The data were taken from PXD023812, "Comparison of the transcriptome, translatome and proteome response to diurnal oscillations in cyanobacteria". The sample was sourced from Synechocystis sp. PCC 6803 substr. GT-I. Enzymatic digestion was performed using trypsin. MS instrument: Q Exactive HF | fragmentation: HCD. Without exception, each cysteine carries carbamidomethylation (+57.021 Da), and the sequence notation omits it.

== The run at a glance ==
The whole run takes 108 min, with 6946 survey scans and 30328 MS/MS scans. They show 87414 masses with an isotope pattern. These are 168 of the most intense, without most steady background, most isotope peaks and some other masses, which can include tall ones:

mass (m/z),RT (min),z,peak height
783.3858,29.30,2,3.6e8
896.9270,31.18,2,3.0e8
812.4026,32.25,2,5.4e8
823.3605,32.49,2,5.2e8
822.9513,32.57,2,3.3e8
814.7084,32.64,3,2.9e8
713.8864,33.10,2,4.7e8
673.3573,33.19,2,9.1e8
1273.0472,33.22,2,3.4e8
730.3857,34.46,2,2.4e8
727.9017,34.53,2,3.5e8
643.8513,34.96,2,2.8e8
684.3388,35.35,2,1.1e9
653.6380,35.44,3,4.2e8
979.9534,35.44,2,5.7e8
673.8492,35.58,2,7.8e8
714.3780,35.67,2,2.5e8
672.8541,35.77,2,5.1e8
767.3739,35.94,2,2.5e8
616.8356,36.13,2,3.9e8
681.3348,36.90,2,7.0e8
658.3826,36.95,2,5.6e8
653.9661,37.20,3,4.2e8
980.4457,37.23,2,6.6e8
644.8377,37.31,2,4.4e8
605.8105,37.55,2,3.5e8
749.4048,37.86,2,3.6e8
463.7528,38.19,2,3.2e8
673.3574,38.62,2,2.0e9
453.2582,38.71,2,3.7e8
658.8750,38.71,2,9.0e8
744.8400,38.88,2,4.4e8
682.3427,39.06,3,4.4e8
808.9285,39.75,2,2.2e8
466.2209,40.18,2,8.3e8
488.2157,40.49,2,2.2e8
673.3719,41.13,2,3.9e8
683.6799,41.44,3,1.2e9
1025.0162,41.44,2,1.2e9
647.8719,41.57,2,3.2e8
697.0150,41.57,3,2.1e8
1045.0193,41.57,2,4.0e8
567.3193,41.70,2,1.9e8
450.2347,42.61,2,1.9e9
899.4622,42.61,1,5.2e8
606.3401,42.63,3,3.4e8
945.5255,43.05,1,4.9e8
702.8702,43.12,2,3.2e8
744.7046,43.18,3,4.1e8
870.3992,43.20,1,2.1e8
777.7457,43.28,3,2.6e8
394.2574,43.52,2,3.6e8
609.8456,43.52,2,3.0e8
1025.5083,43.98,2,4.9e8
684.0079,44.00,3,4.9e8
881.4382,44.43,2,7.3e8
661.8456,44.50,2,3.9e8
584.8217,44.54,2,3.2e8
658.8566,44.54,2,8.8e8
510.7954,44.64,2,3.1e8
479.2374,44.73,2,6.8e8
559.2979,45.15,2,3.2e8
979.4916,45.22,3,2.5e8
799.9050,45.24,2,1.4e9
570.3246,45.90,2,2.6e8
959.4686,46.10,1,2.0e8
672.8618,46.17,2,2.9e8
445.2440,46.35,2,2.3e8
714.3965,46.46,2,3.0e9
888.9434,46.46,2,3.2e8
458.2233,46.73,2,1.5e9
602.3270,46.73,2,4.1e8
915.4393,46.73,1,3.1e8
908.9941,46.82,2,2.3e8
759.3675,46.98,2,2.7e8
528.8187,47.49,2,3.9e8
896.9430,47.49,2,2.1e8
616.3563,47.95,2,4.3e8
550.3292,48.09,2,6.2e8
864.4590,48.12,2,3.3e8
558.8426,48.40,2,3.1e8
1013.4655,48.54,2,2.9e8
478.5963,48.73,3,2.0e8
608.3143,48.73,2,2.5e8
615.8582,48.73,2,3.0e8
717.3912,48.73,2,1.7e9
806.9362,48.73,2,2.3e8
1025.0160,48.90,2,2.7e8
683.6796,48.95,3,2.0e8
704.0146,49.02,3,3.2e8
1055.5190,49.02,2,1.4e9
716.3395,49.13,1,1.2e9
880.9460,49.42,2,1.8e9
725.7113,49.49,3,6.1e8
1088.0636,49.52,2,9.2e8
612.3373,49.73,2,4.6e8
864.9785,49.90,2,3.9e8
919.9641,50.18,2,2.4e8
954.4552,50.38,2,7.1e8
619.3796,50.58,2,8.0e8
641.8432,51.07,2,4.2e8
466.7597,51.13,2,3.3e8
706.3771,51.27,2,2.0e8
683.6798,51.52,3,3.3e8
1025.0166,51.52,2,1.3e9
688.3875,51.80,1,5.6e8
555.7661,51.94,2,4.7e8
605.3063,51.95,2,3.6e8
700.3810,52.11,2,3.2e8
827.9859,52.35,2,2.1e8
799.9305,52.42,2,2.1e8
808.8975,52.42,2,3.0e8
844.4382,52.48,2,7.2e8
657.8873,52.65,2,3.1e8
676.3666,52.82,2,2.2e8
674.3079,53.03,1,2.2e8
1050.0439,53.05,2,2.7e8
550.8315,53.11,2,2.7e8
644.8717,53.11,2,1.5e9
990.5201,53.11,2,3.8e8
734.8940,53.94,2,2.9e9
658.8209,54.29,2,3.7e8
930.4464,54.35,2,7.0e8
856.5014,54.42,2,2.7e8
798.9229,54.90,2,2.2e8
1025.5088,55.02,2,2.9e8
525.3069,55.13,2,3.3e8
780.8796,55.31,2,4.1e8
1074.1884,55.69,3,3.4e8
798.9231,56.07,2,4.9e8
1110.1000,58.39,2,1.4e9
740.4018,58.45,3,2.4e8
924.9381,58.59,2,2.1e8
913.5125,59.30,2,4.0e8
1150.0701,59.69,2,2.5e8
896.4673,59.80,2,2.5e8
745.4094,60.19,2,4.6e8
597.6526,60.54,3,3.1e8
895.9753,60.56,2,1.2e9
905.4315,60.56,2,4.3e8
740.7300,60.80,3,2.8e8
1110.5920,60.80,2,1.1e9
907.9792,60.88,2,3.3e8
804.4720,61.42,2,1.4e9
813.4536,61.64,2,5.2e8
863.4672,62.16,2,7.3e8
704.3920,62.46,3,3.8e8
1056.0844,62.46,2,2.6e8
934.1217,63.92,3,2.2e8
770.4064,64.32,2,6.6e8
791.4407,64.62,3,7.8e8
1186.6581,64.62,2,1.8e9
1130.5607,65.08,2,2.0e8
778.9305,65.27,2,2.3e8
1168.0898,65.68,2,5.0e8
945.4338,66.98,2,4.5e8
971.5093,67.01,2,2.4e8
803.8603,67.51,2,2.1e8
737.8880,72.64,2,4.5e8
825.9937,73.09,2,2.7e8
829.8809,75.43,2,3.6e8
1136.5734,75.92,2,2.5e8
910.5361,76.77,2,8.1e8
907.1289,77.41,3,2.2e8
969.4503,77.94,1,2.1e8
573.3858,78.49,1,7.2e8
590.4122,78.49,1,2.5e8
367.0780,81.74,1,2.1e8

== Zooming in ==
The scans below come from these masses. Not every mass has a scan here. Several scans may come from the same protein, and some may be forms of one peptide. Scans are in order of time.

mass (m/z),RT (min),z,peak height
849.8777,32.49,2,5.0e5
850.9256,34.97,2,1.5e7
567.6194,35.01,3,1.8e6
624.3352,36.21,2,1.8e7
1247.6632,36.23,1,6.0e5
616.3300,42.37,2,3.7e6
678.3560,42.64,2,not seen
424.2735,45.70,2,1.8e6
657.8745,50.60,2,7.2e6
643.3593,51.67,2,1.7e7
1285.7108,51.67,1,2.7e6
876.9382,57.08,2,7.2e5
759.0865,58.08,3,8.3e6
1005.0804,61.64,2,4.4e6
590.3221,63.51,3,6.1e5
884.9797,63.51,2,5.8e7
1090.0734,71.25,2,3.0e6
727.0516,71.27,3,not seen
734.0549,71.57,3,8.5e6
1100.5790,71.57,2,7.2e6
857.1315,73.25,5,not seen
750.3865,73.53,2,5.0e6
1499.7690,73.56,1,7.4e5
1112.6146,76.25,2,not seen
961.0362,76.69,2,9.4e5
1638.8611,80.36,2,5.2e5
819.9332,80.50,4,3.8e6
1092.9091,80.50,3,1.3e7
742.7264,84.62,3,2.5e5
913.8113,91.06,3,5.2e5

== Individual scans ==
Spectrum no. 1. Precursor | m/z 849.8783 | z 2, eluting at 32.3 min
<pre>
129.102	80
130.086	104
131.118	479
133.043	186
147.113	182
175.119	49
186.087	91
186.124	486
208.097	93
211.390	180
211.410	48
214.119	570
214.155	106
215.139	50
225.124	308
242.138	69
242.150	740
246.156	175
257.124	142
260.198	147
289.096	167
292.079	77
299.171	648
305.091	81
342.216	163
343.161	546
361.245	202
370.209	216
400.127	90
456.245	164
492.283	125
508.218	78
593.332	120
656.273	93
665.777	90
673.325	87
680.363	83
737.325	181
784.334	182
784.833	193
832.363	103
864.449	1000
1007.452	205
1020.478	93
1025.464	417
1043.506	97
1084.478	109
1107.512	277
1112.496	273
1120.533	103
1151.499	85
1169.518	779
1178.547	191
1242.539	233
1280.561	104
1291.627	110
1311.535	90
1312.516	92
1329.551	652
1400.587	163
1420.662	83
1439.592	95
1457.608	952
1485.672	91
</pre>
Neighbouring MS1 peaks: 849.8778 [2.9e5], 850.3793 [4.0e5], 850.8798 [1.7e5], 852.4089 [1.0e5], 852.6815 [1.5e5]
Peak annotations: none made
Possible sequences: no reliable match

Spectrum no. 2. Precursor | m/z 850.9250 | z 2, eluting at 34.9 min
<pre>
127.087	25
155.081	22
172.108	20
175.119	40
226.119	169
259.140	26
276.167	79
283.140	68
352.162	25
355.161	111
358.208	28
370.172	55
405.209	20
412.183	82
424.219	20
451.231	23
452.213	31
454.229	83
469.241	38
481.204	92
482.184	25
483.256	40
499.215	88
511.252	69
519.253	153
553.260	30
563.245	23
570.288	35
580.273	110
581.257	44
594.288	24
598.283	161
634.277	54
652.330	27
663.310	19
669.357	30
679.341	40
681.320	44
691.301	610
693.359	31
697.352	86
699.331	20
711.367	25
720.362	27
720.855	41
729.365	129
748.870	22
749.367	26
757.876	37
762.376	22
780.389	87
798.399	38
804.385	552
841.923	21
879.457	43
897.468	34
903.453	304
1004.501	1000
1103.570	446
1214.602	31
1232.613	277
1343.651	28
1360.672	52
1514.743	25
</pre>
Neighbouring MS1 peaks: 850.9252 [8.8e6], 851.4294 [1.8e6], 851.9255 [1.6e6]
Peak annotations:
- 127.087: int(GP-CO)
- 155.081: int(GP)
- 175.119: y(1)+
- 226.119: b(3)-H2O+
- 259.140: y(2)-NH3+
- 276.167: y(2)+
- 283.140: int(GPQ)
- 355.161: int(PQE)
- 370.172: int(SGPQ)
- 405.209: y(3)+
- 412.183: int(GPQE)
- 451.231: b(5)-H2O+
- 452.213: b(5)-NH3+
- 454.229: int(PQEV)
- 469.241: b(5)+
- 519.253: y(4)+
- 570.288: a(6)+
- 580.273: b(6)-H2O+
- 581.257: b(6)-NH3+
- 598.283: b(6)+
- 634.277: y(5)+
- 669.357: a(7)+
- 679.341: b(7)-H2O+
- 691.301: y(6)+
- 697.352: b(7)+
- 720.362: y(13)-H2O++
- 720.855: y(13)-NH3++
- 729.365: y(13)++
- 748.870: y(14)-H2O++
- 749.367: y(14)-NH3++
- 757.876: y(14)++
- 780.389: b(8)-H2O+
- 798.399: b(8)+
- 804.385: y(7)+
- 841.923: precursor-H2O++
- 879.457: b(9)-H2O+
- 897.468: b(9)+
- 903.453: y(8)+
- 1004.501: y(9)+
- 1103.570: y(10)+
- 1214.602: y(11)-H2O+
- 1232.613: y(11)+
- 1343.651: y(12)-NH3+
- 1360.672: y(12)+
- 1514.743: y(14)+
Possible sequences:
* VSGPQEVTVIGDNETR - 0.99
Protein: Dihydrolipoyl dehydrogenase (lpdA, P72740)

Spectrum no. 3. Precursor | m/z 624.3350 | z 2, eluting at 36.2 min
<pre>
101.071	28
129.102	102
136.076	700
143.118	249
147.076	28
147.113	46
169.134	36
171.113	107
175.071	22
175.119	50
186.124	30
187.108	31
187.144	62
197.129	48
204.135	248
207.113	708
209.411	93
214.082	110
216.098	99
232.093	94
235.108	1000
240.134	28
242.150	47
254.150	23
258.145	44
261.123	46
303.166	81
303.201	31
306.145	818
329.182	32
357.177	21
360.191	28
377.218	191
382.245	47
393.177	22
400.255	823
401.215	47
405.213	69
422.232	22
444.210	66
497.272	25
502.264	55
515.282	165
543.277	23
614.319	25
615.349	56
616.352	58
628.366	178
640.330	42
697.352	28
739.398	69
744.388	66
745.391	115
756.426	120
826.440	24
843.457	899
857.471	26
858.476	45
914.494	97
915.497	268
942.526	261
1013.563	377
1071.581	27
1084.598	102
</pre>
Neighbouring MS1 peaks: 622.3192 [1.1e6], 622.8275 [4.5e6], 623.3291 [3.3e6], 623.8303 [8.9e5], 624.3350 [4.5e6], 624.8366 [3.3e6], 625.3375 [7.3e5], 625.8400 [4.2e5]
Peak annotations:
- 101.071: Q immonium
- 129.102: y(1)-H2O+
- 136.076: Y immonium
- 143.118: int(AV-CO)
- 147.113: y(1)+
- 169.134: int(PV-CO)
- 171.113: int(AV)
- 186.124: y(2)-H2O+
- 187.108: y(2)-NH3+
- 197.129: int(PV)
- 204.135: y(2)+
- 207.113: a(2)+
- 216.098: int(SQ)
- 235.108: b(2)+
- 240.134: int(AVS-H2O)
- 242.150: int(QL)
- 254.150: int(PVG)
- 258.145: int(AVS)
- 303.201: y(3)+
- 306.145: b(3)+
- 329.182: int(SQL)
- 357.177: int(QLD)
- 377.218: a(4)+
- 382.245: y(4)-H2O+
- 400.255: y(4)+
- 405.213: b(4)+
- 422.232: y(8)++
- 444.210: int(SQLD)
- 497.272: y(5)-H2O+
- 515.282: y(5)+
- 628.366: y(6)+
- 739.398: y(7)-NH3+
- 756.426: y(7)+
- 843.457: y(8)+
- 942.526: y(9)+
- 1013.563: y(10)+
- 1084.598: y(11)+
Possible sequences:
* YAAVSQLDPVGK - 0.99
Protein: Sll1663 protein (sll1663, P72807)

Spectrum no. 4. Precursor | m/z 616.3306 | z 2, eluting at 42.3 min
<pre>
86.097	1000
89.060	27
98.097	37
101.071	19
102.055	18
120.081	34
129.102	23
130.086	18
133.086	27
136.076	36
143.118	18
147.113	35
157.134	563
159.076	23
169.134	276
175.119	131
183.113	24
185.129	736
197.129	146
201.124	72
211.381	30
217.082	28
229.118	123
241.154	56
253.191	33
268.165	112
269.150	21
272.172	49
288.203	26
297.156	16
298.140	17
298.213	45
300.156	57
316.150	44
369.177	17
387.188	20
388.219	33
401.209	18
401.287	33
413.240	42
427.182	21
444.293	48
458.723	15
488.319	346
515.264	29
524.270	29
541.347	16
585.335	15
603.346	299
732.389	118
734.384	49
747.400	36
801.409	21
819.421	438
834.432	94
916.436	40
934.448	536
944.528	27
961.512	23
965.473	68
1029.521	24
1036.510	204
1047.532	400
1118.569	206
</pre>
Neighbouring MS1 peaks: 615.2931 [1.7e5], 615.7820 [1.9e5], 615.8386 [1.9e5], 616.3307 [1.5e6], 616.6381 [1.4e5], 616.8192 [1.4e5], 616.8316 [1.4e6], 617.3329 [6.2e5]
Peak annotations:
- 86.097: L/I immonium
- 102.055: E immonium
- 157.134: a(2)+
- 175.119: y(1)+
- 183.113: int(SL-H2O)
- 185.129: b(2)+
- 201.124: int(SL)
- 217.082: int(SE)
- 229.118: int(LD)
- 288.203: y(2)+
- 298.140: int(LDS-H2O)
- 298.213: b(3)+
- 300.156: int(ALD)
- 316.150: int(LDS)
- 387.188: int(ALDS)
- 401.209: y(7)-H2O++
- 401.287: y(3)+
- 413.240: b(4)+
- 458.723: y(8)-H2O++
- 488.319: y(4)+
- 515.264: y(9)-H2O++
- 524.270: y(9)++
- 585.335: y(5)-H2O+
- 603.346: y(5)+
- 732.389: y(6)+
- 801.409: y(7)-H2O+
- 819.421: y(7)+
- 916.436: y(8)-H2O+
- 934.448: y(8)+
- 1029.521: y(9)-H2O+
- 1047.532: y(9)+
- 1118.569: y(10)+
Possible sequences:
* IALDSEN[Deamidated]SLIR - 0.99
Protein: Sll1663 protein (sll1663, P72807)

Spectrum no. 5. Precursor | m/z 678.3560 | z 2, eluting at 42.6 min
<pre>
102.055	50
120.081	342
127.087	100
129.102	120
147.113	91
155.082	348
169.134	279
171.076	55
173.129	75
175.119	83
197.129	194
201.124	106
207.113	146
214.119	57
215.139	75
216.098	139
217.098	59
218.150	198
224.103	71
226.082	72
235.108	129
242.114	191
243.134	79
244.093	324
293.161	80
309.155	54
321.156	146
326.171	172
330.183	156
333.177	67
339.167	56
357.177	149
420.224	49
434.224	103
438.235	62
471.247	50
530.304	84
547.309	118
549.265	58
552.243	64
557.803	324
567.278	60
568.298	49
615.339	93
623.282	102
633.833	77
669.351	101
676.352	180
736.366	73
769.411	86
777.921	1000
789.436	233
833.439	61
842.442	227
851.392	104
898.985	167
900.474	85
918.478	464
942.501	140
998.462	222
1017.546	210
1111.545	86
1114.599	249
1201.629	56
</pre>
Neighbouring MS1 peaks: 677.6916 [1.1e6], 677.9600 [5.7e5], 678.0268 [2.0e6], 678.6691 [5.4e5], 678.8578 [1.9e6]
Peak annotations:
- 102.055: E immonium
- 127.087: a(2)+
- 129.102: y(1)-H2O+
- 147.113: y(1)+
- 155.082: b(2)+
- 169.134: int(PV-CO)
- 197.129: int(PV)
- 201.124: y(2)-NH3+
- 214.119: a(3)+
- 215.139: int(LT)
- 218.150: y(2)+
- 224.103: b(3)-H2O+
- 242.114: b(3)+
- 243.134: int(EI)
- 321.156: b(4)-H2O+
- 326.171: int(PVE)
- 333.177: y(3)+
- 339.167: b(4)+
- 420.224: b(5)-H2O+
- 434.224: y(4)+
- 438.235: b(5)+
- 471.247: int(VEIE)
- 547.309: y(5)+
- 549.265: b(6)-H2O+
- 557.803: y(10)++
- 567.278: b(6)+
- 568.298: int(PVEIE)
- 669.351: precursor-H2O++
- 676.352: y(6)+
- 789.436: y(7)+
- 900.474: y(8)-H2O+
- 918.478: y(8)+
- 1017.546: y(9)+
- 1114.599: y(10)+
- 1201.629: y(11)+
Possible sequences:
* [Delta:H(2)C(2)]-AGSPVEIELTDAK - 0.85
Protein: Dihydrolipoyl dehydrogenase (lpdA, P72740)

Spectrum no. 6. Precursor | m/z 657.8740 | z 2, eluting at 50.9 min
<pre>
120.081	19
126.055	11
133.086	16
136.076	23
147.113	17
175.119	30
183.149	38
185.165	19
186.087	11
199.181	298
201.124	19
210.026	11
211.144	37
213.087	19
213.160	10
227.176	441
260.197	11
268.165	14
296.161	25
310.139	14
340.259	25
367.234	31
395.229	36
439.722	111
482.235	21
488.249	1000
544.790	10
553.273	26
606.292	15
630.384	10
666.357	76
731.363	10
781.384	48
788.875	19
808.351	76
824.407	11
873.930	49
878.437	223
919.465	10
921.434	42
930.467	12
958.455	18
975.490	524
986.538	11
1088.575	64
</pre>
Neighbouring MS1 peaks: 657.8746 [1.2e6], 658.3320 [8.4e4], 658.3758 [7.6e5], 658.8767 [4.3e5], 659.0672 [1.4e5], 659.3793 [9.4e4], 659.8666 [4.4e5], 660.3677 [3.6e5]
Peak annotations:
- 136.076: Y immonium
- 175.119: y(1)+
- 183.149: int(IP-CO)
- 199.181: a(2)+
- 211.144: int(IP)
- 213.087: int(PD)
- 227.176: b(2)+
- 310.139: int(PPD)
- 340.259: b(3)+
- 439.722: y(8)++
- 482.235: y(4)+
- 488.249: y(9)++
- 544.790: y(10)++
- 553.273: y(5)+
- 666.357: y(6)+
- 781.384: y(7)+
- 878.437: y(8)+
- 958.455: y(9)-NH3+
- 975.490: y(9)+
- 1088.575: y(10)+
Possible sequences:
* LIIPPDLAYGSR - 0.99
Protein: Peptidyl-prolyl cis-trans isomerase (ytfC, P73037)

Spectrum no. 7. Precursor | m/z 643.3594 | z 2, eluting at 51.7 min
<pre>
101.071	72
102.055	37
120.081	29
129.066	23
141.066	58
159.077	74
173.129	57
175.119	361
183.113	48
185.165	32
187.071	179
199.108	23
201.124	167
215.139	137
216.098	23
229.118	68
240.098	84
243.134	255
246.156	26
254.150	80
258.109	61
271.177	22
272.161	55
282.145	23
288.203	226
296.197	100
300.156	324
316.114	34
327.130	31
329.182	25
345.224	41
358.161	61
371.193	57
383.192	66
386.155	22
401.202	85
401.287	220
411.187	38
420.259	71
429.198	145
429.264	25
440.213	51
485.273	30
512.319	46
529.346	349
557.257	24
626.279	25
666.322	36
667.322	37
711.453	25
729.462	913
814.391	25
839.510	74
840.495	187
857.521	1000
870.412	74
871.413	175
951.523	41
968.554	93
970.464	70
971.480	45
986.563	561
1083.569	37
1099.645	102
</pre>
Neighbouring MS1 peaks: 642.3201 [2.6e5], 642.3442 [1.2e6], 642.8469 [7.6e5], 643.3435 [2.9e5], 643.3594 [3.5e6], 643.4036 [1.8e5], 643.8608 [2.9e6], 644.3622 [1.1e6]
Peak annotations:
- 101.071: Q immonium
- 102.055: E immonium
- 159.077: a(2)+
- 173.129: int(SL-CO)
- 175.119: y(1)+
- 183.113: int(SL-H2O)
- 187.071: b(2)+
- 201.124: int(SL)
- 215.139: int(LE-CO)
- 216.098: int(QS)
- 229.118: int(DL)
- 240.098: int(EQ-H2O)
- 243.134: int(LE)
- 258.109: int(EQ)
- 271.177: y(2)-NH3+
- 272.161: a(3)+
- 282.145: b(3)-H2O+
- 288.203: y(2)+
- 300.156: b(3)+
- 329.182: int(QSL)
- 358.161: int(DLE)
- 371.193: int(LEQ)
- 401.202: a(4)+
- 401.287: y(3)+
- 411.187: b(4)-H2O+
- 420.259: y(7)-H2O++
- 429.198: b(4)+
- 429.264: y(7)++
- 485.273: y(8)-NH3++
- 512.319: y(4)-NH3+
- 529.346: y(4)+
- 557.257: b(5)+
- 626.279: b(6)-H2O+
- 711.453: y(6)-H2O+
- 729.462: y(6)+
- 839.510: y(7)-H2O+
- 840.495: y(7)-NH3+
- 857.521: y(7)+
- 968.554: y(8)-H2O+
- 986.563: y(8)+
- 1099.645: y(9)+
Possible sequences:
* ADLEQSLQLLR - 0.99
Protein: Sll1663 protein (sll1663, P72807)

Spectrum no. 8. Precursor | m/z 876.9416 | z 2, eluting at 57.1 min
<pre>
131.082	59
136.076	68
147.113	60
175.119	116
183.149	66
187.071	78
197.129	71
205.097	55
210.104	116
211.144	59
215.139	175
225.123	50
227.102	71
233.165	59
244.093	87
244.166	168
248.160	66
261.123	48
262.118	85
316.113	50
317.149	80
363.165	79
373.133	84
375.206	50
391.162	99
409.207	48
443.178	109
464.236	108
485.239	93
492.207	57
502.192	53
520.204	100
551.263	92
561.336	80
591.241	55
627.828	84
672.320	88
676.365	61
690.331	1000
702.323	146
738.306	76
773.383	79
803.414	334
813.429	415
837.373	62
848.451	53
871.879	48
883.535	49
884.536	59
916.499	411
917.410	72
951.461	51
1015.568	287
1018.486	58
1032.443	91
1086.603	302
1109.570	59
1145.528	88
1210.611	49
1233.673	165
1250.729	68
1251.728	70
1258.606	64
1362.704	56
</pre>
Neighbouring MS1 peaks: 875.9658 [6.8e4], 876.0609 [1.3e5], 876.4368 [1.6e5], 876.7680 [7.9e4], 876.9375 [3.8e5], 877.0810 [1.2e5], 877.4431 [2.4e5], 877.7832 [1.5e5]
Peak annotations:
- 147.113: y(1)+
- 183.149: int(LP-CO)
- 187.071: int(GE)
- 205.097: b(2)+
- 211.144: int(LP)
- 227.102: int(PE)
- 244.093: int(GGE)
- 248.160: y(2)+
- 262.118: b(3)+
- 316.113: int(GEE)
- 363.165: a(4)+
- 373.133: int(GGEE)
- 391.162: b(4)+
- 443.178: int(PETD)
- 464.236: y(4)+
- 492.207: a(5)+
- 502.192: b(5)-H2O+
- 520.204: b(5)+
- 672.320: y(6)-H2O+
- 690.331: y(6)+
- 738.306: b(7)+
- 803.414: y(7)+
- 837.373: b(8)+
- 916.499: y(8)+
- 1015.568: y(9)+
- 1086.603: y(10)+
- 1233.673: y(11)+
- 1362.704: y(12)+
Possible sequences:
* FGGEEFAVLLPETDTK - 0.99
Protein: Slr0829 protein (slr0829, Q55414)

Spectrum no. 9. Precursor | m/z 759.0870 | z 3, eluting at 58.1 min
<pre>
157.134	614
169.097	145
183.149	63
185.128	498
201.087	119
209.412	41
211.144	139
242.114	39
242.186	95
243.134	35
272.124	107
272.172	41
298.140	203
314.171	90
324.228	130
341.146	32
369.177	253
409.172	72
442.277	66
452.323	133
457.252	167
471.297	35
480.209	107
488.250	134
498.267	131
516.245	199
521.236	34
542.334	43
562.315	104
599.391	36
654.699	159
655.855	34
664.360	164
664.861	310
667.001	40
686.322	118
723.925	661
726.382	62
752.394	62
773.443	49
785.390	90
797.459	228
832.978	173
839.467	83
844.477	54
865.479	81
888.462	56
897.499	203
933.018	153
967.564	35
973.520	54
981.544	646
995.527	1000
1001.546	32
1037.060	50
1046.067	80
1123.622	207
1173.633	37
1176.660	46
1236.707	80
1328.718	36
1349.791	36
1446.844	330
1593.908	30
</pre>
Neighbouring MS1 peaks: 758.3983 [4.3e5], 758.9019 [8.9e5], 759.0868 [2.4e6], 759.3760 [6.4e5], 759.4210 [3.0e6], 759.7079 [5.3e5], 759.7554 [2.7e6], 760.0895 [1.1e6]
Peak annotations:
- 157.134: a(2)+
- 169.097: int(PA)
- 183.149: int(PL-CO)
- 185.128: b(2)+
- 201.087: int(AE)
- 211.144: int(PL)
- 242.186: int(LK)
- 243.134: int(LE)
- 272.124: int(AEA)
- 272.172: y(2)+
- 298.140: int(EPA)
- 314.171: b(3)+
- 324.228: int(PLL)
- 369.177: int(PAEA)
- 452.323: int(PLLK)
- 457.252: y(4)+
- 471.297: int(FPLL)
- 498.267: y(9)++
- 516.245: int(PAEAF)
- 562.315: y(10)++
- 654.699: y(18)+++
- 686.322: y(6)+
- 723.925: y(13)++
- 785.390: y(7)+
- 797.459: y(14)++
- 832.978: y(15)++
- 897.499: y(16)++
- 933.018: y(17)++
- 981.544: y(18)++
- 995.527: y(9)+
- 1037.060: y(19)-H2O++
- 1046.067: y(19)++
- 1123.622: y(10)+
- 1236.707: y(11)+
- 1349.791: y(12)+
- 1446.844: y(13)+
- 1593.908: y(14)+
Possible sequences:
* ALEPAEAFPLLKPLVNDANPR - 0.99
Protein: Sll1663 protein (sll1663, P72807)
Another precursor seems to contribute: SVCEPMQTGITAIDAM[Oxidation]IPIGR, 3+, precursor 759.38. Ions: y(4)+ 442.277, y(8)+ 888.462, y(9)+ 1001.546, y(11)+ 1173.633

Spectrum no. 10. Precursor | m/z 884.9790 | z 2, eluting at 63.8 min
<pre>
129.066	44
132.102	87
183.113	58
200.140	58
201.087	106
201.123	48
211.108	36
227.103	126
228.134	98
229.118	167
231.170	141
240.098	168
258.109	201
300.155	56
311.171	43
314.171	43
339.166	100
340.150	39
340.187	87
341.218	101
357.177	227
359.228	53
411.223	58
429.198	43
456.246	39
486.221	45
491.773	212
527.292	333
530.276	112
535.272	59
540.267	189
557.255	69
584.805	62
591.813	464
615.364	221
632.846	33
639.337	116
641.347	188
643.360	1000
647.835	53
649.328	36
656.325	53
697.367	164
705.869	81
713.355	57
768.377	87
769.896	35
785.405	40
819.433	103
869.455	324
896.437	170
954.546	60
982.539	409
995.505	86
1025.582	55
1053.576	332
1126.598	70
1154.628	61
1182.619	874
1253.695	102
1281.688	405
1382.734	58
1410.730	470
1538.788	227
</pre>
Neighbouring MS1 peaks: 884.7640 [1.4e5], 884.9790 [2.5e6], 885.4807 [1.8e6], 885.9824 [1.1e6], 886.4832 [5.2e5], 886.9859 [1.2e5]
Peak annotations:
- 132.102: y(1)+
- 200.140: int(QV-CO)
- 201.087: int(AE)
- 201.123: int(EV-CO)
- 211.108: int(EV-H2O)
- 227.103: int(PE)
- 228.134: int(QV)
- 229.118: int(EV)
- 231.170: y(2)+
- 240.098: int(EQ-H2O)
- 258.109: int(EQ)
- 300.155: int(AEV)
- 314.171: int(EIA)
- 339.166: int(VEQ-H2O)
- 340.187: int(IPE)
- 341.218: y(3)-H2O+
- 357.177: int(VEQ)
- 359.228: y(3)+
- 411.223: int(PEIA)
- 429.198: int(AEVE)
- 456.246: int(VEQV)
- 486.221: int(EVEQ)
- 491.773: b(8)++
- 527.292: b(9)++
- 530.276: b(4)+
- 540.267: int(PEIAE)
- 591.813: b(10)++
- 615.364: a(5)+
- 639.337: int(PEIAEV)
- 641.347: b(11)++
- 643.360: b(5)+
- 705.869: b(12)++
- 769.896: b(13)++
- 819.433: b(14)++
- 869.455: b(7)+
- 954.546: a(8)+
- 982.539: b(8)+
- 1025.582: a(9)+
- 1053.576: b(9)+
- 1126.598: y(10)+
- 1154.628: a(10)+
- 1182.619: b(10)+
- 1253.695: a(11)+
- 1281.688: b(11)+
- 1382.734: a(12)+
- 1410.730: b(12)+
- 1538.788: b(13)+
Possible sequences:
* LREMIPEIAEVEQVL - 0.99
Protein: NifU protein (ssl2667, P74558)

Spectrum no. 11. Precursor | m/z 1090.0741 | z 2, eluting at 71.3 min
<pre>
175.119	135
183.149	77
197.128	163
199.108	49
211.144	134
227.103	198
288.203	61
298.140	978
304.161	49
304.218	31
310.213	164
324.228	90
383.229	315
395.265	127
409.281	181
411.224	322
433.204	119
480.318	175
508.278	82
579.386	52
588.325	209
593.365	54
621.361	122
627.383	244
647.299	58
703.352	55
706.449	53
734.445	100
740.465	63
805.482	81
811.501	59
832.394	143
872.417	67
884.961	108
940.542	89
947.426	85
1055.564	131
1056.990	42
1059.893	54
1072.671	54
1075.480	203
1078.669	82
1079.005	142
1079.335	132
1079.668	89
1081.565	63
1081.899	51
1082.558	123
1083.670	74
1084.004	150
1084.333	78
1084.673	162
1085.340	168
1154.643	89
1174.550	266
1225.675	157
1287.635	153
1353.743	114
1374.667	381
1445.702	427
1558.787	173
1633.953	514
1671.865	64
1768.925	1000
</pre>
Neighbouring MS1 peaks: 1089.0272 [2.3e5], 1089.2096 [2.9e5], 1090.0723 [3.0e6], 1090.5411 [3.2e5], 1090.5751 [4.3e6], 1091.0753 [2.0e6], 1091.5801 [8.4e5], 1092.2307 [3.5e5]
Peak annotations:
- 175.119: y(1)+
- 183.149: int(LP-CO)
- 199.108: a(2)+
- 211.144: int(LP)
- 227.103: b(2)+
- 298.140: b(3)+
- 324.228: int(LPL)
- 383.229: a(4)+
- 395.265: int(ALPL)
- 411.224: b(4)+
- 508.278: b(5)+
- 588.325: y(4)+
- 593.365: a(6)+
- 621.361: b(6)+
- 703.352: y(5)+
- 706.449: a(7)+
- 734.445: b(7)+
- 805.482: b(8)+
- 832.394: y(6)+
- 884.961: y(15)++
- 947.426: y(7)+
- 1075.480: y(8)+
- 1081.565: precursor-NH3++
- 1174.550: y(9)+
- 1287.635: y(10)+
- 1374.667: y(11)+
- 1445.702: y(12)+
- 1558.787: y(13)+
- 1671.865: y(14)+
- 1768.925: y(15)+
Possible sequences:
* PEALPLLASLVQDEDWQVR - 0.99
Protein: Sll1663 protein (sll1663, P72807)

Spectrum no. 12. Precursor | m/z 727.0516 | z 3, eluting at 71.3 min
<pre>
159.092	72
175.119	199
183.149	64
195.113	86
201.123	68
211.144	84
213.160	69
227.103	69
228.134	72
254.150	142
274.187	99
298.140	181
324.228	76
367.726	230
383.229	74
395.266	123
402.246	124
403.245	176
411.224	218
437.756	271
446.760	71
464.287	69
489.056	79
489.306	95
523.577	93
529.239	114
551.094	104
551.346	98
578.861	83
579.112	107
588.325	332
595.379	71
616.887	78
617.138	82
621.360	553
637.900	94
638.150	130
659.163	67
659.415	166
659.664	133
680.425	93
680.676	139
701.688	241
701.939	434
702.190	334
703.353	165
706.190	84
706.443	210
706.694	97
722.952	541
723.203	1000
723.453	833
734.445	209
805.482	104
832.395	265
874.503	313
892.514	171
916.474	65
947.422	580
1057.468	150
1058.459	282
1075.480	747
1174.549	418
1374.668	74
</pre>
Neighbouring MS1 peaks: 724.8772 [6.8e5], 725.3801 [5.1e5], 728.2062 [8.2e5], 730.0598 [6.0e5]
The same neutral mass as scan 11, in a different charge state and at about the same time. Shared peaks include that scan's y(1)+, y(4)+, y(5)+, y(6)+, y(7)+, y(8)+, y(9)+ and y(11)+.
Peak annotations:
- 159.092: W immonium
- 175.119: y(1)+
- 183.149: int(LP-CO)
- 201.123: int(SL)
- 211.144: int(LP)
- 213.160: int(LV)
- 227.103: b(2)+
- 228.134: int(VQ)
- 274.187: y(2)+
- 298.140: b(3)+
- 324.228: int(LPL)
- 383.229: a(4)+
- 395.266: int(ALPL)
- 402.246: y(3)+
- 411.224: b(4)+
- 529.239: y(8)-H2O++
- 588.325: y(4)+
- 595.379: int(PLLASL)
- 621.360: b(6)+
- 703.353: y(5)+
- 734.445: b(7)+
- 805.482: b(8)+
- 832.395: y(6)+
- 874.503: b(9)-H2O+
- 892.514: b(9)+
- 947.422: y(7)+
- 1057.468: y(8)-H2O+
- 1058.459: y(8)-NH3+
- 1075.480: y(8)+
- 1174.549: y(9)+
- 1374.668: y(11)+
Possible sequences:
* PEALPLLASLVQDEDWQVR - 0.99
Protein: Sll1663 protein (sll1663, P72807)

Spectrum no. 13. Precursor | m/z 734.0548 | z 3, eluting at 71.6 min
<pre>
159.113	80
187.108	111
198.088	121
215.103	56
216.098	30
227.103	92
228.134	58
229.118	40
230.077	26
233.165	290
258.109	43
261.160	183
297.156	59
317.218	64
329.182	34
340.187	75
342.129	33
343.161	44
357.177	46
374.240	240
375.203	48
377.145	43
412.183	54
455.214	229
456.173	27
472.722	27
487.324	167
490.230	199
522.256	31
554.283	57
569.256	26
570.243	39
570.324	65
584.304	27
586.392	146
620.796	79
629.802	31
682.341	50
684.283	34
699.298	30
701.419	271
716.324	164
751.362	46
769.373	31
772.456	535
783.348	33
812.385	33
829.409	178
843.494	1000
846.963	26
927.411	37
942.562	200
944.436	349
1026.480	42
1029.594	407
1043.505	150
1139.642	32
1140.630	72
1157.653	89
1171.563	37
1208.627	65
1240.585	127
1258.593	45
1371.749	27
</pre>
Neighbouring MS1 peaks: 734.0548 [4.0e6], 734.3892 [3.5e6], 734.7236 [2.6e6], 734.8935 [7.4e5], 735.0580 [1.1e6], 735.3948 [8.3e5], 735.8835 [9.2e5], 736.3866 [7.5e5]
Peak annotations:
- 159.113: y(3)++
- 187.108: int(SV)
- 198.088: int(QS-H2O)
- 215.103: int(DV)
- 216.098: int(QS)
- 227.103: int(PE)
- 228.134: int(VQ)
- 229.118: int(ID)
- 230.077: int(ND)
- 233.165: a(2)+
- 258.109: int(AAD)
- 261.160: b(2)+
- 317.218: y(3)+
- 329.182: int(SVAA)
- 340.187: int(PEI)
- 342.129: int(DPE)
- 343.161: int(DVQ)
- 357.177: int(VAAD)
- 374.240: y(4)+
- 375.203: b(3)+
- 377.145: int(FND)
- 455.214: int(DPEI)
- 456.173: int(NDPE)
- 487.324: y(5)+
- 490.230: b(4)+
- 554.283: int(PEIDV)
- 570.324: y(12)-H2O++
- 586.392: y(6)+
- 682.341: int(PEIDVQ)
- 699.298: b(6)-NH3+
- 701.419: y(7)+
- 716.324: b(6)+
- 772.456: y(8)+
- 812.385: b(7)-NH3+
- 829.409: b(7)+
- 843.494: y(9)+
- 846.963: y(17)-H2O++
- 927.411: b(8)-NH3+
- 942.562: y(10)+
- 944.436: b(8)+
- 1026.480: b(9)-NH3+
- 1029.594: y(11)+
- 1043.505: b(9)+
- 1139.642: y(12)-H2O+
- 1140.630: y(12)-NH3+
- 1157.653: y(12)+
- 1171.563: b(10)+
- 1240.585: b(11)-H2O+
- 1258.593: b(11)+
- 1371.749: y(14)+
Possible sequences:
* LFNDPEIDVQSVAADVIGGLK - 0.99
Protein: Sll1663 protein (sll1663, P72807)

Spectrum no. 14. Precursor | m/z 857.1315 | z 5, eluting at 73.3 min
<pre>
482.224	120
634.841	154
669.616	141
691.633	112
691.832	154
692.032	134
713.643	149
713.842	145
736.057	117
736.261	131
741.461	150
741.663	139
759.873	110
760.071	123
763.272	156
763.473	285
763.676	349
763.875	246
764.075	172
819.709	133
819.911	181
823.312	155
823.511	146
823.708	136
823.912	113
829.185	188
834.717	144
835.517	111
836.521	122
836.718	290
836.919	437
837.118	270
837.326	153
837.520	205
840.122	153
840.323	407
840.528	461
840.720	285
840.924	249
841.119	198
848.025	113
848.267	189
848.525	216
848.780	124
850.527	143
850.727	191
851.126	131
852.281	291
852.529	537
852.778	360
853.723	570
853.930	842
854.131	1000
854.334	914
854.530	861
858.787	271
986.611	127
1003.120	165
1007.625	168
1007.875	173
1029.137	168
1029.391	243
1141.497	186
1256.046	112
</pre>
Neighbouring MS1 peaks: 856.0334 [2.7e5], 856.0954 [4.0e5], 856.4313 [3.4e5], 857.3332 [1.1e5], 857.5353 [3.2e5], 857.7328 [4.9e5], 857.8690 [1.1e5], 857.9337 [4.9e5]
Peak annotations: none made
Possible sequences: none found

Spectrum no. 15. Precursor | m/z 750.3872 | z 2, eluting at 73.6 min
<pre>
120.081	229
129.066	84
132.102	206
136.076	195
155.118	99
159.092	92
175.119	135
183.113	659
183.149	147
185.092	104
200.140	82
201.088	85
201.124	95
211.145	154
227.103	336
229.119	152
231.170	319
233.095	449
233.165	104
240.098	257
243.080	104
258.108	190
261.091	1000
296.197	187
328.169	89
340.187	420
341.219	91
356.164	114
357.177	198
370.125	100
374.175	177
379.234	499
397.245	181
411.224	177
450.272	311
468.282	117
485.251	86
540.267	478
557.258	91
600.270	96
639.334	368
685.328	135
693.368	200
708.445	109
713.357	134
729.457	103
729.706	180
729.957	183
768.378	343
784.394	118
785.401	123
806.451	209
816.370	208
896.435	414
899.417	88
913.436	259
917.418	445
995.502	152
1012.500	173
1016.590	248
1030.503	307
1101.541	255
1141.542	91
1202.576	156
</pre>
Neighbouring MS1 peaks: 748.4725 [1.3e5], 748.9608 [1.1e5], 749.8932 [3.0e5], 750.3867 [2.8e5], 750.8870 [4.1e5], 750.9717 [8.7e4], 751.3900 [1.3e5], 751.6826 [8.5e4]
Compared with scan 10, this peptide measures about 269.18 Da lighter. Shared peaks include scan 10's y(1)+ and y(2)+. Shifted by that mass: that scan's b(4)+ to 261.091 (b(2)+ here), b(5)+ to 374.175 (b(3)+ here), b(7)+ to 600.270 (b(5)+ here), b(8)+ to 713.357 (b(6)+ here), b(9)+ to 784.394 (b(7)+ here).
Peak annotations:
- 132.102: y(1)+
- 231.170: y(2)+
- 233.095: a(2)+
- 243.080: b(2)-H2O+
- 261.091: b(2)+
- 340.187: int(IPE)
- 341.219: y(3)-H2O+
- 356.164: b(3)-H2O+
- 357.177: int(VEQ)
- 374.175: b(3)+
- 411.224: int(PEIA)
- 540.267: int(PEIAE)
- 600.270: b(5)+
- 639.334: int(PEIAEV)
- 713.357: b(6)+
- 784.394: b(7)+
- 913.436: b(8)+
- 1012.500: b(9)+
- 1141.542: b(10)+
Possible sequences:
* EMIPEIAEVEQVL - 0.99
Protein: NifU protein (ssl2667, P74558)

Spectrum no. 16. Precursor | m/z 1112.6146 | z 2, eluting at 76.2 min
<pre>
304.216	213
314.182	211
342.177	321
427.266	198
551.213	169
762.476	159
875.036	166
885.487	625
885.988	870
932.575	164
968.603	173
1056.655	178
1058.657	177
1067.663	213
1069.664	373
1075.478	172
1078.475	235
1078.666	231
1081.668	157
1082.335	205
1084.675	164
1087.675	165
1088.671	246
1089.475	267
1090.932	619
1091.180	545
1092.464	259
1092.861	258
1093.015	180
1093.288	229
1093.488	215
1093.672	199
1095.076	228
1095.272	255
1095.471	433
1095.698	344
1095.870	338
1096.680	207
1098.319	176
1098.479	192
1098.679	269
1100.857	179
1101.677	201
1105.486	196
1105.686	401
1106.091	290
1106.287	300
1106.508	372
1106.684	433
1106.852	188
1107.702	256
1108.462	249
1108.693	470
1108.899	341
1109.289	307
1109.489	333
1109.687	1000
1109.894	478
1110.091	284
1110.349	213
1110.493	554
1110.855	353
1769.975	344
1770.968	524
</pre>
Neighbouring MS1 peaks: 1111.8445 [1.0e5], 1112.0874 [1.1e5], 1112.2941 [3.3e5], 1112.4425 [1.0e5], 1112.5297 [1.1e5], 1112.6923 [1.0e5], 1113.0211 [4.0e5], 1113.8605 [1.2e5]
Peak annotations:
- 314.182: a(5)+
- 342.177: b(5)+
- 885.487: y(16)++
- 885.988: y(16)++ isotope
- 1769.975: y(16)+
- 1770.968: y(16)+ isotope
Possible sequences:
* GAGGVIPPNATLEFEVELLGIK - 0.60
Protein: Peptidyl-prolyl cis-trans isomerase (ytfC, P73037), if the peptide is right

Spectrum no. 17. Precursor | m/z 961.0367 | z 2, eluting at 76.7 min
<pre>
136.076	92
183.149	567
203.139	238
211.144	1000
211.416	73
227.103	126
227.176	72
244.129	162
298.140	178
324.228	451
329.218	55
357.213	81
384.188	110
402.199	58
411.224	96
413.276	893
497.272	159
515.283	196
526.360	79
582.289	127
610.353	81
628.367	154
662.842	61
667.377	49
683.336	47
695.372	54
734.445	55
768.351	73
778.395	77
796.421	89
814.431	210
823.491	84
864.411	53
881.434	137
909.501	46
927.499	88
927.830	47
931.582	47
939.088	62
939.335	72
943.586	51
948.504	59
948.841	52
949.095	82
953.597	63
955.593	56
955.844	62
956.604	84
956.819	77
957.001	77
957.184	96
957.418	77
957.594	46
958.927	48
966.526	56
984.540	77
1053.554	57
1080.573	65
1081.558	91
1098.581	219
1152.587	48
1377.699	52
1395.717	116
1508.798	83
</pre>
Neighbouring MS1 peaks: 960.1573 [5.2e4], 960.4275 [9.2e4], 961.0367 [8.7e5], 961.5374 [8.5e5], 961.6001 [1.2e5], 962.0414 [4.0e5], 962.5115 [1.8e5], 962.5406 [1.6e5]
Peak annotations:
- 183.149: int(LP-CO)
- 203.139: y(2)+
- 211.144: int(LP)
- 227.103: int(PE)
- 227.176: int(LL)
- 244.129: b(3)+
- 298.140: int(PEA)
- 324.228: int(LPL)
- 329.218: a(4)+
- 357.213: b(4)+
- 411.224: int(PEAL)
- 413.276: y(4)+
- 497.272: b(6)-H2O+
- 515.283: b(6)+
- 526.360: y(5)+
- 610.353: b(7)-H2O+
- 628.367: b(7)+
- 667.377: b(8)-H2O+
- 796.421: b(9)-H2O+
- 814.431: b(9)+
- 823.491: y(8)+
- 909.501: b(10)-H2O+
- 966.526: b(11)-H2O+
- 984.540: b(11)+
- 1080.573: b(12)-H2O+
- 1081.558: b(12)-NH3+
- 1098.581: b(12)+
- 1377.699: b(15)-H2O+
- 1395.717: b(15)+
- 1508.798: b(16)+
Possible sequences:
* TAAISALGELGNPEALPLLA - 0.99
Protein: Sll1663 protein (sll1663, P72807)

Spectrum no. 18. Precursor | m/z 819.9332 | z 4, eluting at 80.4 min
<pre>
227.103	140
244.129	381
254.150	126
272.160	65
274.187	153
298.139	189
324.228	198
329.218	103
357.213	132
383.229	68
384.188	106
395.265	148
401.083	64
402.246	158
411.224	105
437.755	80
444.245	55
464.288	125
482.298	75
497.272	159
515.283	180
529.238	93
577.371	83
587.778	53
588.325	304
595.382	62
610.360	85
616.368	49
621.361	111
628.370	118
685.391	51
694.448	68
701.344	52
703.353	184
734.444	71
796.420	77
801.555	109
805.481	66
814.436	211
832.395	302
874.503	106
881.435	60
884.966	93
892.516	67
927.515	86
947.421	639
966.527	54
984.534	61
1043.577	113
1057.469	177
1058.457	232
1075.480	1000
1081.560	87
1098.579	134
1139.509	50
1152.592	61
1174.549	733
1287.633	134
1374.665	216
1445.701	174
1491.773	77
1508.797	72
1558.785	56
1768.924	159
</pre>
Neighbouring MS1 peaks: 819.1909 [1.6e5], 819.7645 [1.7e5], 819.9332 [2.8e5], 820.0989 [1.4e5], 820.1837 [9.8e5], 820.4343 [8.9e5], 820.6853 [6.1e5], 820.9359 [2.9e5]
Compared with scan 11, this peptide measures about 1097.57 Da heavier. Shared peaks include that scan's y(8)+, y(9)+, y(10)+, y(11)+, y(12)+, y(13)+, y(15)+ and y(15)++. Shifted by that mass: that scan's b(4)+ to 1508.797 (b(16)+ here).
Peak annotations:
- 227.103: int(PE)
- 244.129: b(3)+
- 254.150: int(AIS-H2O)
- 272.160: int(AIS)
- 274.187: y(2)+
- 298.139: int(PEA)
- 324.228: int(LPL)
- 329.218: a(4)+
- 357.213: b(4)+
- 395.265: int(ALPL)
- 402.246: y(3)+
- 411.224: int(PEAL)
- 444.245: b(5)+
- 482.298: int(PLLAS)
- 497.272: b(6)-H2O+
- 515.283: b(6)+
- 529.238: y(8)-H2O++
- 587.778: y(9)++
- 588.325: y(4)+
- 595.382: int(PLLASL)
- 610.360: b(7)-H2O+
- 621.361: int(PEALPL)
- 628.370: b(7)+
- 685.391: b(8)+
- 703.353: y(5)+
- 796.420: b(9)-H2O+
- 814.436: b(9)+
- 832.395: y(6)+
- 884.966: y(15)++
- 927.515: b(10)+
- 947.421: y(7)+
- 966.527: b(11)-H2O+
- 984.534: b(11)+
- 1057.469: y(8)-H2O+
- 1058.457: y(8)-NH3+
- 1075.480: y(8)+
- 1081.560: b(12)-NH3+
- 1098.579: b(12)+
- 1174.549: y(9)+
- 1287.633: y(10)+
- 1374.665: y(11)+
- 1445.701: y(12)+
- 1491.773: b(16)-NH3+
- 1508.797: b(16)+
- 1558.785: y(13)+
- 1768.924: y(15)+
Possible sequences:
* TAAISALGELGNPEALPLLASLVQDEDWQVR - 0.99
Protein: Sll1663 protein (sll1663, P72807)

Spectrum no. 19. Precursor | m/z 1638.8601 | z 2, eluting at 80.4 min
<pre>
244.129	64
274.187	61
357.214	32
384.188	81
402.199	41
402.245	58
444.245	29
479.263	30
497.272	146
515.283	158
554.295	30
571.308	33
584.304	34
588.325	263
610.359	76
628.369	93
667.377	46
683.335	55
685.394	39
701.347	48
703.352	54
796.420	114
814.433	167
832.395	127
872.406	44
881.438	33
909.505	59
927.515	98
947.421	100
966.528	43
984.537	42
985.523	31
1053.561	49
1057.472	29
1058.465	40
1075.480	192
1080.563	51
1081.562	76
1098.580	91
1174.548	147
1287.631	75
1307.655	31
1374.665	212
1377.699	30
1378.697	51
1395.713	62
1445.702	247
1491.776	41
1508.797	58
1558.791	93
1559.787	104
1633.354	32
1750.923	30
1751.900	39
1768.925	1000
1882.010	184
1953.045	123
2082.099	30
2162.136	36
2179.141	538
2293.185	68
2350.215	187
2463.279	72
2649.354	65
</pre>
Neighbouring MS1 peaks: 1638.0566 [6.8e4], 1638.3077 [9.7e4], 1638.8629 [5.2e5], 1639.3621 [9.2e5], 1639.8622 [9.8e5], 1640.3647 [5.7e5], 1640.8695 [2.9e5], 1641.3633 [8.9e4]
The same neutral mass as scan 18, at another charge and at about the same time. Recurring here: that scan's y(7)+, y(8)+, y(9)+, y(10)+, y(11)+, y(12)+, y(13)+ and y(15)+.
Peak annotations:
- 244.129: b(3)+
- 274.187: y(2)+
- 357.214: b(4)+
- 402.245: y(3)+
- 444.245: b(5)+
- 497.272: b(6)-H2O+
- 515.283: b(6)+
- 588.325: y(4)+
- 610.359: b(7)-H2O+
- 628.369: b(7)+
- 667.377: b(8)-H2O+
- 685.394: b(8)+
- 703.352: y(5)+
- 796.420: b(9)-H2O+
- 814.433: b(9)+
- 832.395: y(6)+
- 909.505: b(10)-H2O+
- 927.515: b(10)+
- 947.421: y(7)+
- 966.528: b(11)-H2O+
- 984.537: b(11)+
- 1057.472: y(8)-H2O+
- 1075.480: y(8)+
- 1080.563: b(12)-H2O+
- 1081.562: b(12)-NH3+
- 1098.580: b(12)+
- 1174.548: y(9)+
- 1287.631: y(10)+
- 1307.655: b(14)-NH3+
- 1374.665: y(11)+
- 1377.699: b(15)-H2O+
- 1378.697: b(15)-NH3+
- 1395.713: b(15)+
- 1445.702: y(12)+
- 1491.776: b(16)-NH3+
- 1508.797: b(16)+
- 1558.791: y(13)+
- 1559.787: y(13)+ isotope
- 1750.923: y(15)-H2O+
- 1751.900: y(15)-NH3+
- 1768.925: y(15)+
- 1882.010: y(16)+
- 1953.045: y(17)+
- 2082.099: y(18)+
- 2179.141: y(19)+
- 2293.185: y(20)+
- 2350.215: y(21)+
- 2463.279: y(22)+
- 2649.354: y(24)+
Possible sequences:
* TAAISALGELGNPEALPLLASLVQDEDWQVR - 0.99
Protein: Sll1663 protein (sll1663, P72807)

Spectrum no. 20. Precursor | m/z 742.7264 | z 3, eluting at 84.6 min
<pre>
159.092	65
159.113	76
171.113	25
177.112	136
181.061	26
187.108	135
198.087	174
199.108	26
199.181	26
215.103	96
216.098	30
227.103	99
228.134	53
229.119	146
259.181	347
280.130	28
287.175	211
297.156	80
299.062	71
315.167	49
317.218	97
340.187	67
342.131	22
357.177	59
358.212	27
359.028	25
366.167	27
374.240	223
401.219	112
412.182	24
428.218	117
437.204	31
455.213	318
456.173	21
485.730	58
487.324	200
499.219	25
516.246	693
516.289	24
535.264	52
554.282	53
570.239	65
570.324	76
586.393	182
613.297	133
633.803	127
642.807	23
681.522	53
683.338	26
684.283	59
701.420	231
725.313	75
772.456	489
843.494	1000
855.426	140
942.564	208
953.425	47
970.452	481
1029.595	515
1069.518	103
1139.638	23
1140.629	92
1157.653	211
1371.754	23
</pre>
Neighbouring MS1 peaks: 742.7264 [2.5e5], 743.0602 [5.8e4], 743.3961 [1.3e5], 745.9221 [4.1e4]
Relative to scan 13, the neutral mass is about 26.01 Da heavier. The peaks in common include scan 13's y(6)+, y(7)+, y(8)+, y(9)+, y(10)+, y(11)+, y(12)+ and y(14)+. Shifted by that mass: scan 13's b(2)+ to 287.175, b(3)+ to 401.219, b(4)+ to 516.246, b(7)+ to 855.426, b(8)+ to 970.452.
Peak annotations:
- 159.113: y(3)++
- 171.113: int(VA)
- 187.108: int(SV)
- 198.087: int(QS-H2O)
- 199.108: int(PE-CO)
- 215.103: int(DV)
- 216.098: int(QS)
- 227.103: int(PE)
- 228.134: int(VQ)
- 229.119: int(ID)
- 259.181: a(2)+
- 287.175: b(2)+
- 297.156: int(VQS-H2O)
- 315.167: int(VQS)
- 317.218: y(3)+
- 340.187: int(PEI)
- 342.131: int(DPE)
- 357.177: int(VAAD)
- 374.240: y(4)+
- 401.219: b(3)+
- 455.213: int(DPEI)
- 456.173: int(NDPE)
- 487.324: y(5)+
- 499.219: b(4)-NH3+
- 516.246: b(4)+
- 554.282: int(PEIDV)
- 570.324: y(12)-H2O++
- 586.393: y(6)+
- 613.297: b(5)+
- 701.420: y(7)+
- 725.313: b(6)-NH3+
- 772.456: y(8)+
- 843.494: y(9)+
- 855.426: b(7)+
- 942.564: y(10)+
- 953.425: b(8)-NH3+
- 970.452: b(8)+
- 1029.595: y(11)+
- 1069.518: b(9)+
- 1139.638: y(12)-H2O+
- 1140.629: y(12)-NH3+
- 1157.653: y(12)+
- 1371.754: y(14)+
Possible sequences:
* [Delta:H(2)C(2)]-LFNDPEIDVQSVAADVIGGLK - 0.80
Protein: Sll1663 protein (sll1663, P72807), if the peptide is right

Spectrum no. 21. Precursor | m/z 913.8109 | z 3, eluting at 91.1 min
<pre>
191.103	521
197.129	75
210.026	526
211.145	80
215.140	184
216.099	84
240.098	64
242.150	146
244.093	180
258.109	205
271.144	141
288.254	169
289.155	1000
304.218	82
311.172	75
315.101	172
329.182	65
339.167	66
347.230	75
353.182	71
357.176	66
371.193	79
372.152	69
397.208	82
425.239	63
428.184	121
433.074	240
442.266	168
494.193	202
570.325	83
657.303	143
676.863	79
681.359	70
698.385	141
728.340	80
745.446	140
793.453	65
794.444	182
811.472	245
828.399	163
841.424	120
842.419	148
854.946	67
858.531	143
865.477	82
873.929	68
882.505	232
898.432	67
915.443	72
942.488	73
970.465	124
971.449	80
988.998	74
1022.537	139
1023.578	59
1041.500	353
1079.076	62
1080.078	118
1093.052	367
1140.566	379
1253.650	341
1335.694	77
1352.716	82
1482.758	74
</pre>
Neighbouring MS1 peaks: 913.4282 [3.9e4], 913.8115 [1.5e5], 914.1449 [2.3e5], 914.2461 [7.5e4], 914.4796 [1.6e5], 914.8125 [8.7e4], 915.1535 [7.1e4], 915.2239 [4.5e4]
Peak annotations:
- 191.103: y(2)+
- 216.099: b(2)+
- 311.172: b(3)-H2O+
- 329.182: b(3)+
- 339.167: int(QVE-H2O)
- 353.182: int(QEL-H2O)
- 357.176: int(QVE)
- 371.193: int(QEL)
- 372.152: int(QDQ)
- 425.239: b(4)-NH3+
- 442.266: b(4)+
- 570.325: b(5)+
- 681.359: b(6)-NH3+
- 698.385: b(6)+
- 793.453: b(7)-H2O+
- 794.444: b(7)-NH3+
- 811.472: b(7)+
- 865.477: b(8)-NH3+
- 882.505: b(8)+
- 942.488: y(9)-H2O+
- 1253.650: b(11)+
- 1335.694: b(12)-NH3+
- 1352.716: b(12)+
Possible sequences:
* QSLLQQLAQDQVEQVANTAQELLTA - 0.90
Protein: Sll1663 protein (sll1663, P72807)

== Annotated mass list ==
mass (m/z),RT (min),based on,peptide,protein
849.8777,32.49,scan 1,not assigned,-
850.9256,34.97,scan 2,VSGPQEVTVIGDNETR,lpdA
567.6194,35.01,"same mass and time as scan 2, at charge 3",VSGPQEVTVIGDNETR,lpdA
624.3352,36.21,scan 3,YAAVSQLDPVGK,Sll1663 protein (P72807)
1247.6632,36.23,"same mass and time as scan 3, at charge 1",YAAVSQLDPVGK,Sll1663 protein (P72807)
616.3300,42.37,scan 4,IALDSEN[Deamidated]SLIR,Sll1663 protein (P72807)
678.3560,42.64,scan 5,[Delta:H(2)C(2)]-AGSPVEIELTDAK,lpdA
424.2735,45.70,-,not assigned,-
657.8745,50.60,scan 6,LIIPPDLAYGSR,ytfC
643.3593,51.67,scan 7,ADLEQSLQLLR,Sll1663 protein (P72807)
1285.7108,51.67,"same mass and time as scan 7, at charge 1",ADLEQSLQLLR,Sll1663 protein (P72807)
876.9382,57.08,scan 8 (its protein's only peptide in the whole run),FGGEEFAVLLPETDTK,Slr0829 protein (Q55414) (rests on one peptide)
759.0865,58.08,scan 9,ALEPAEAFPLLKPLVNDANPR,Sll1663 protein (P72807)
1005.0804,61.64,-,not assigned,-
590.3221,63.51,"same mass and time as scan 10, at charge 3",LREMIPEIAEVEQVL,NifU protein (P74558)
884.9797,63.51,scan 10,LREMIPEIAEVEQVL,NifU protein (P74558)
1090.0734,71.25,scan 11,PEALPLLASLVQDEDWQVR,Sll1663 protein (P72807)
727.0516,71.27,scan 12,PEALPLLASLVQDEDWQVR,Sll1663 protein (P72807)
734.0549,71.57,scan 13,LFNDPEIDVQSVAADVIGGLK,Sll1663 protein (P72807)
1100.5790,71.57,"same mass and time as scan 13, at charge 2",LFNDPEIDVQSVAADVIGGLK,Sll1663 protein (P72807)
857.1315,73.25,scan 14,not assigned,-
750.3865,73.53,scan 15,EMIPEIAEVEQVL,NifU protein (P74558)
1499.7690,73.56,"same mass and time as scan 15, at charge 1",EMIPEIAEVEQVL,NifU protein (P74558)
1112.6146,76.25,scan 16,GAGGVIPPNATLEFEVELLGIK (uncertain),"ytfC, if the peptide is right"
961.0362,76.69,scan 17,TAAISALGELGNPEALPLLA,Sll1663 protein (P72807)
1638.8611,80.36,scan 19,TAAISALGELGNPEALPLLASLVQDEDWQVR,Sll1663 protein (P72807)
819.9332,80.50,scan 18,TAAISALGELGNPEALPLLASLVQDEDWQVR,Sll1663 protein (P72807)
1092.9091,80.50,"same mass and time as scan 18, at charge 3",TAAISALGELGNPEALPLLASLVQDEDWQVR,Sll1663 protein (P72807)
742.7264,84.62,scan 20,[Delta:H(2)C(2)]-LFNDPEIDVQSVAADVIGGLK (uncertain),"Sll1663 protein (P72807), if the peptide is right"
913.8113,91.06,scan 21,QSLLQQLAQDQVEQVANTAQELLTA,Sll1663 protein (P72807)

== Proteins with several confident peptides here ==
- Scans 2 and 5: 2 peptides of Dihydrolipoyl dehydrogenase (lpdA, P72740). These scans cover residues 121-136 and 247-259 of its 474 residues.
- Scans 3, 4, 7, 9, 11, 12, 13, 17, 18, 19 and 21: 9 peptides of Sll1663 protein (sll1663, P72807). These scans cover residues 29-49, 52-74, 77-97, 139-180 and 196-220 of its 220 residues. Scan 20 may belong here too.
- Scans 10 and 15: 2 peptides of NifU protein (ssl2667, P74558). These scans cover residues 62-76 of its 76 residues.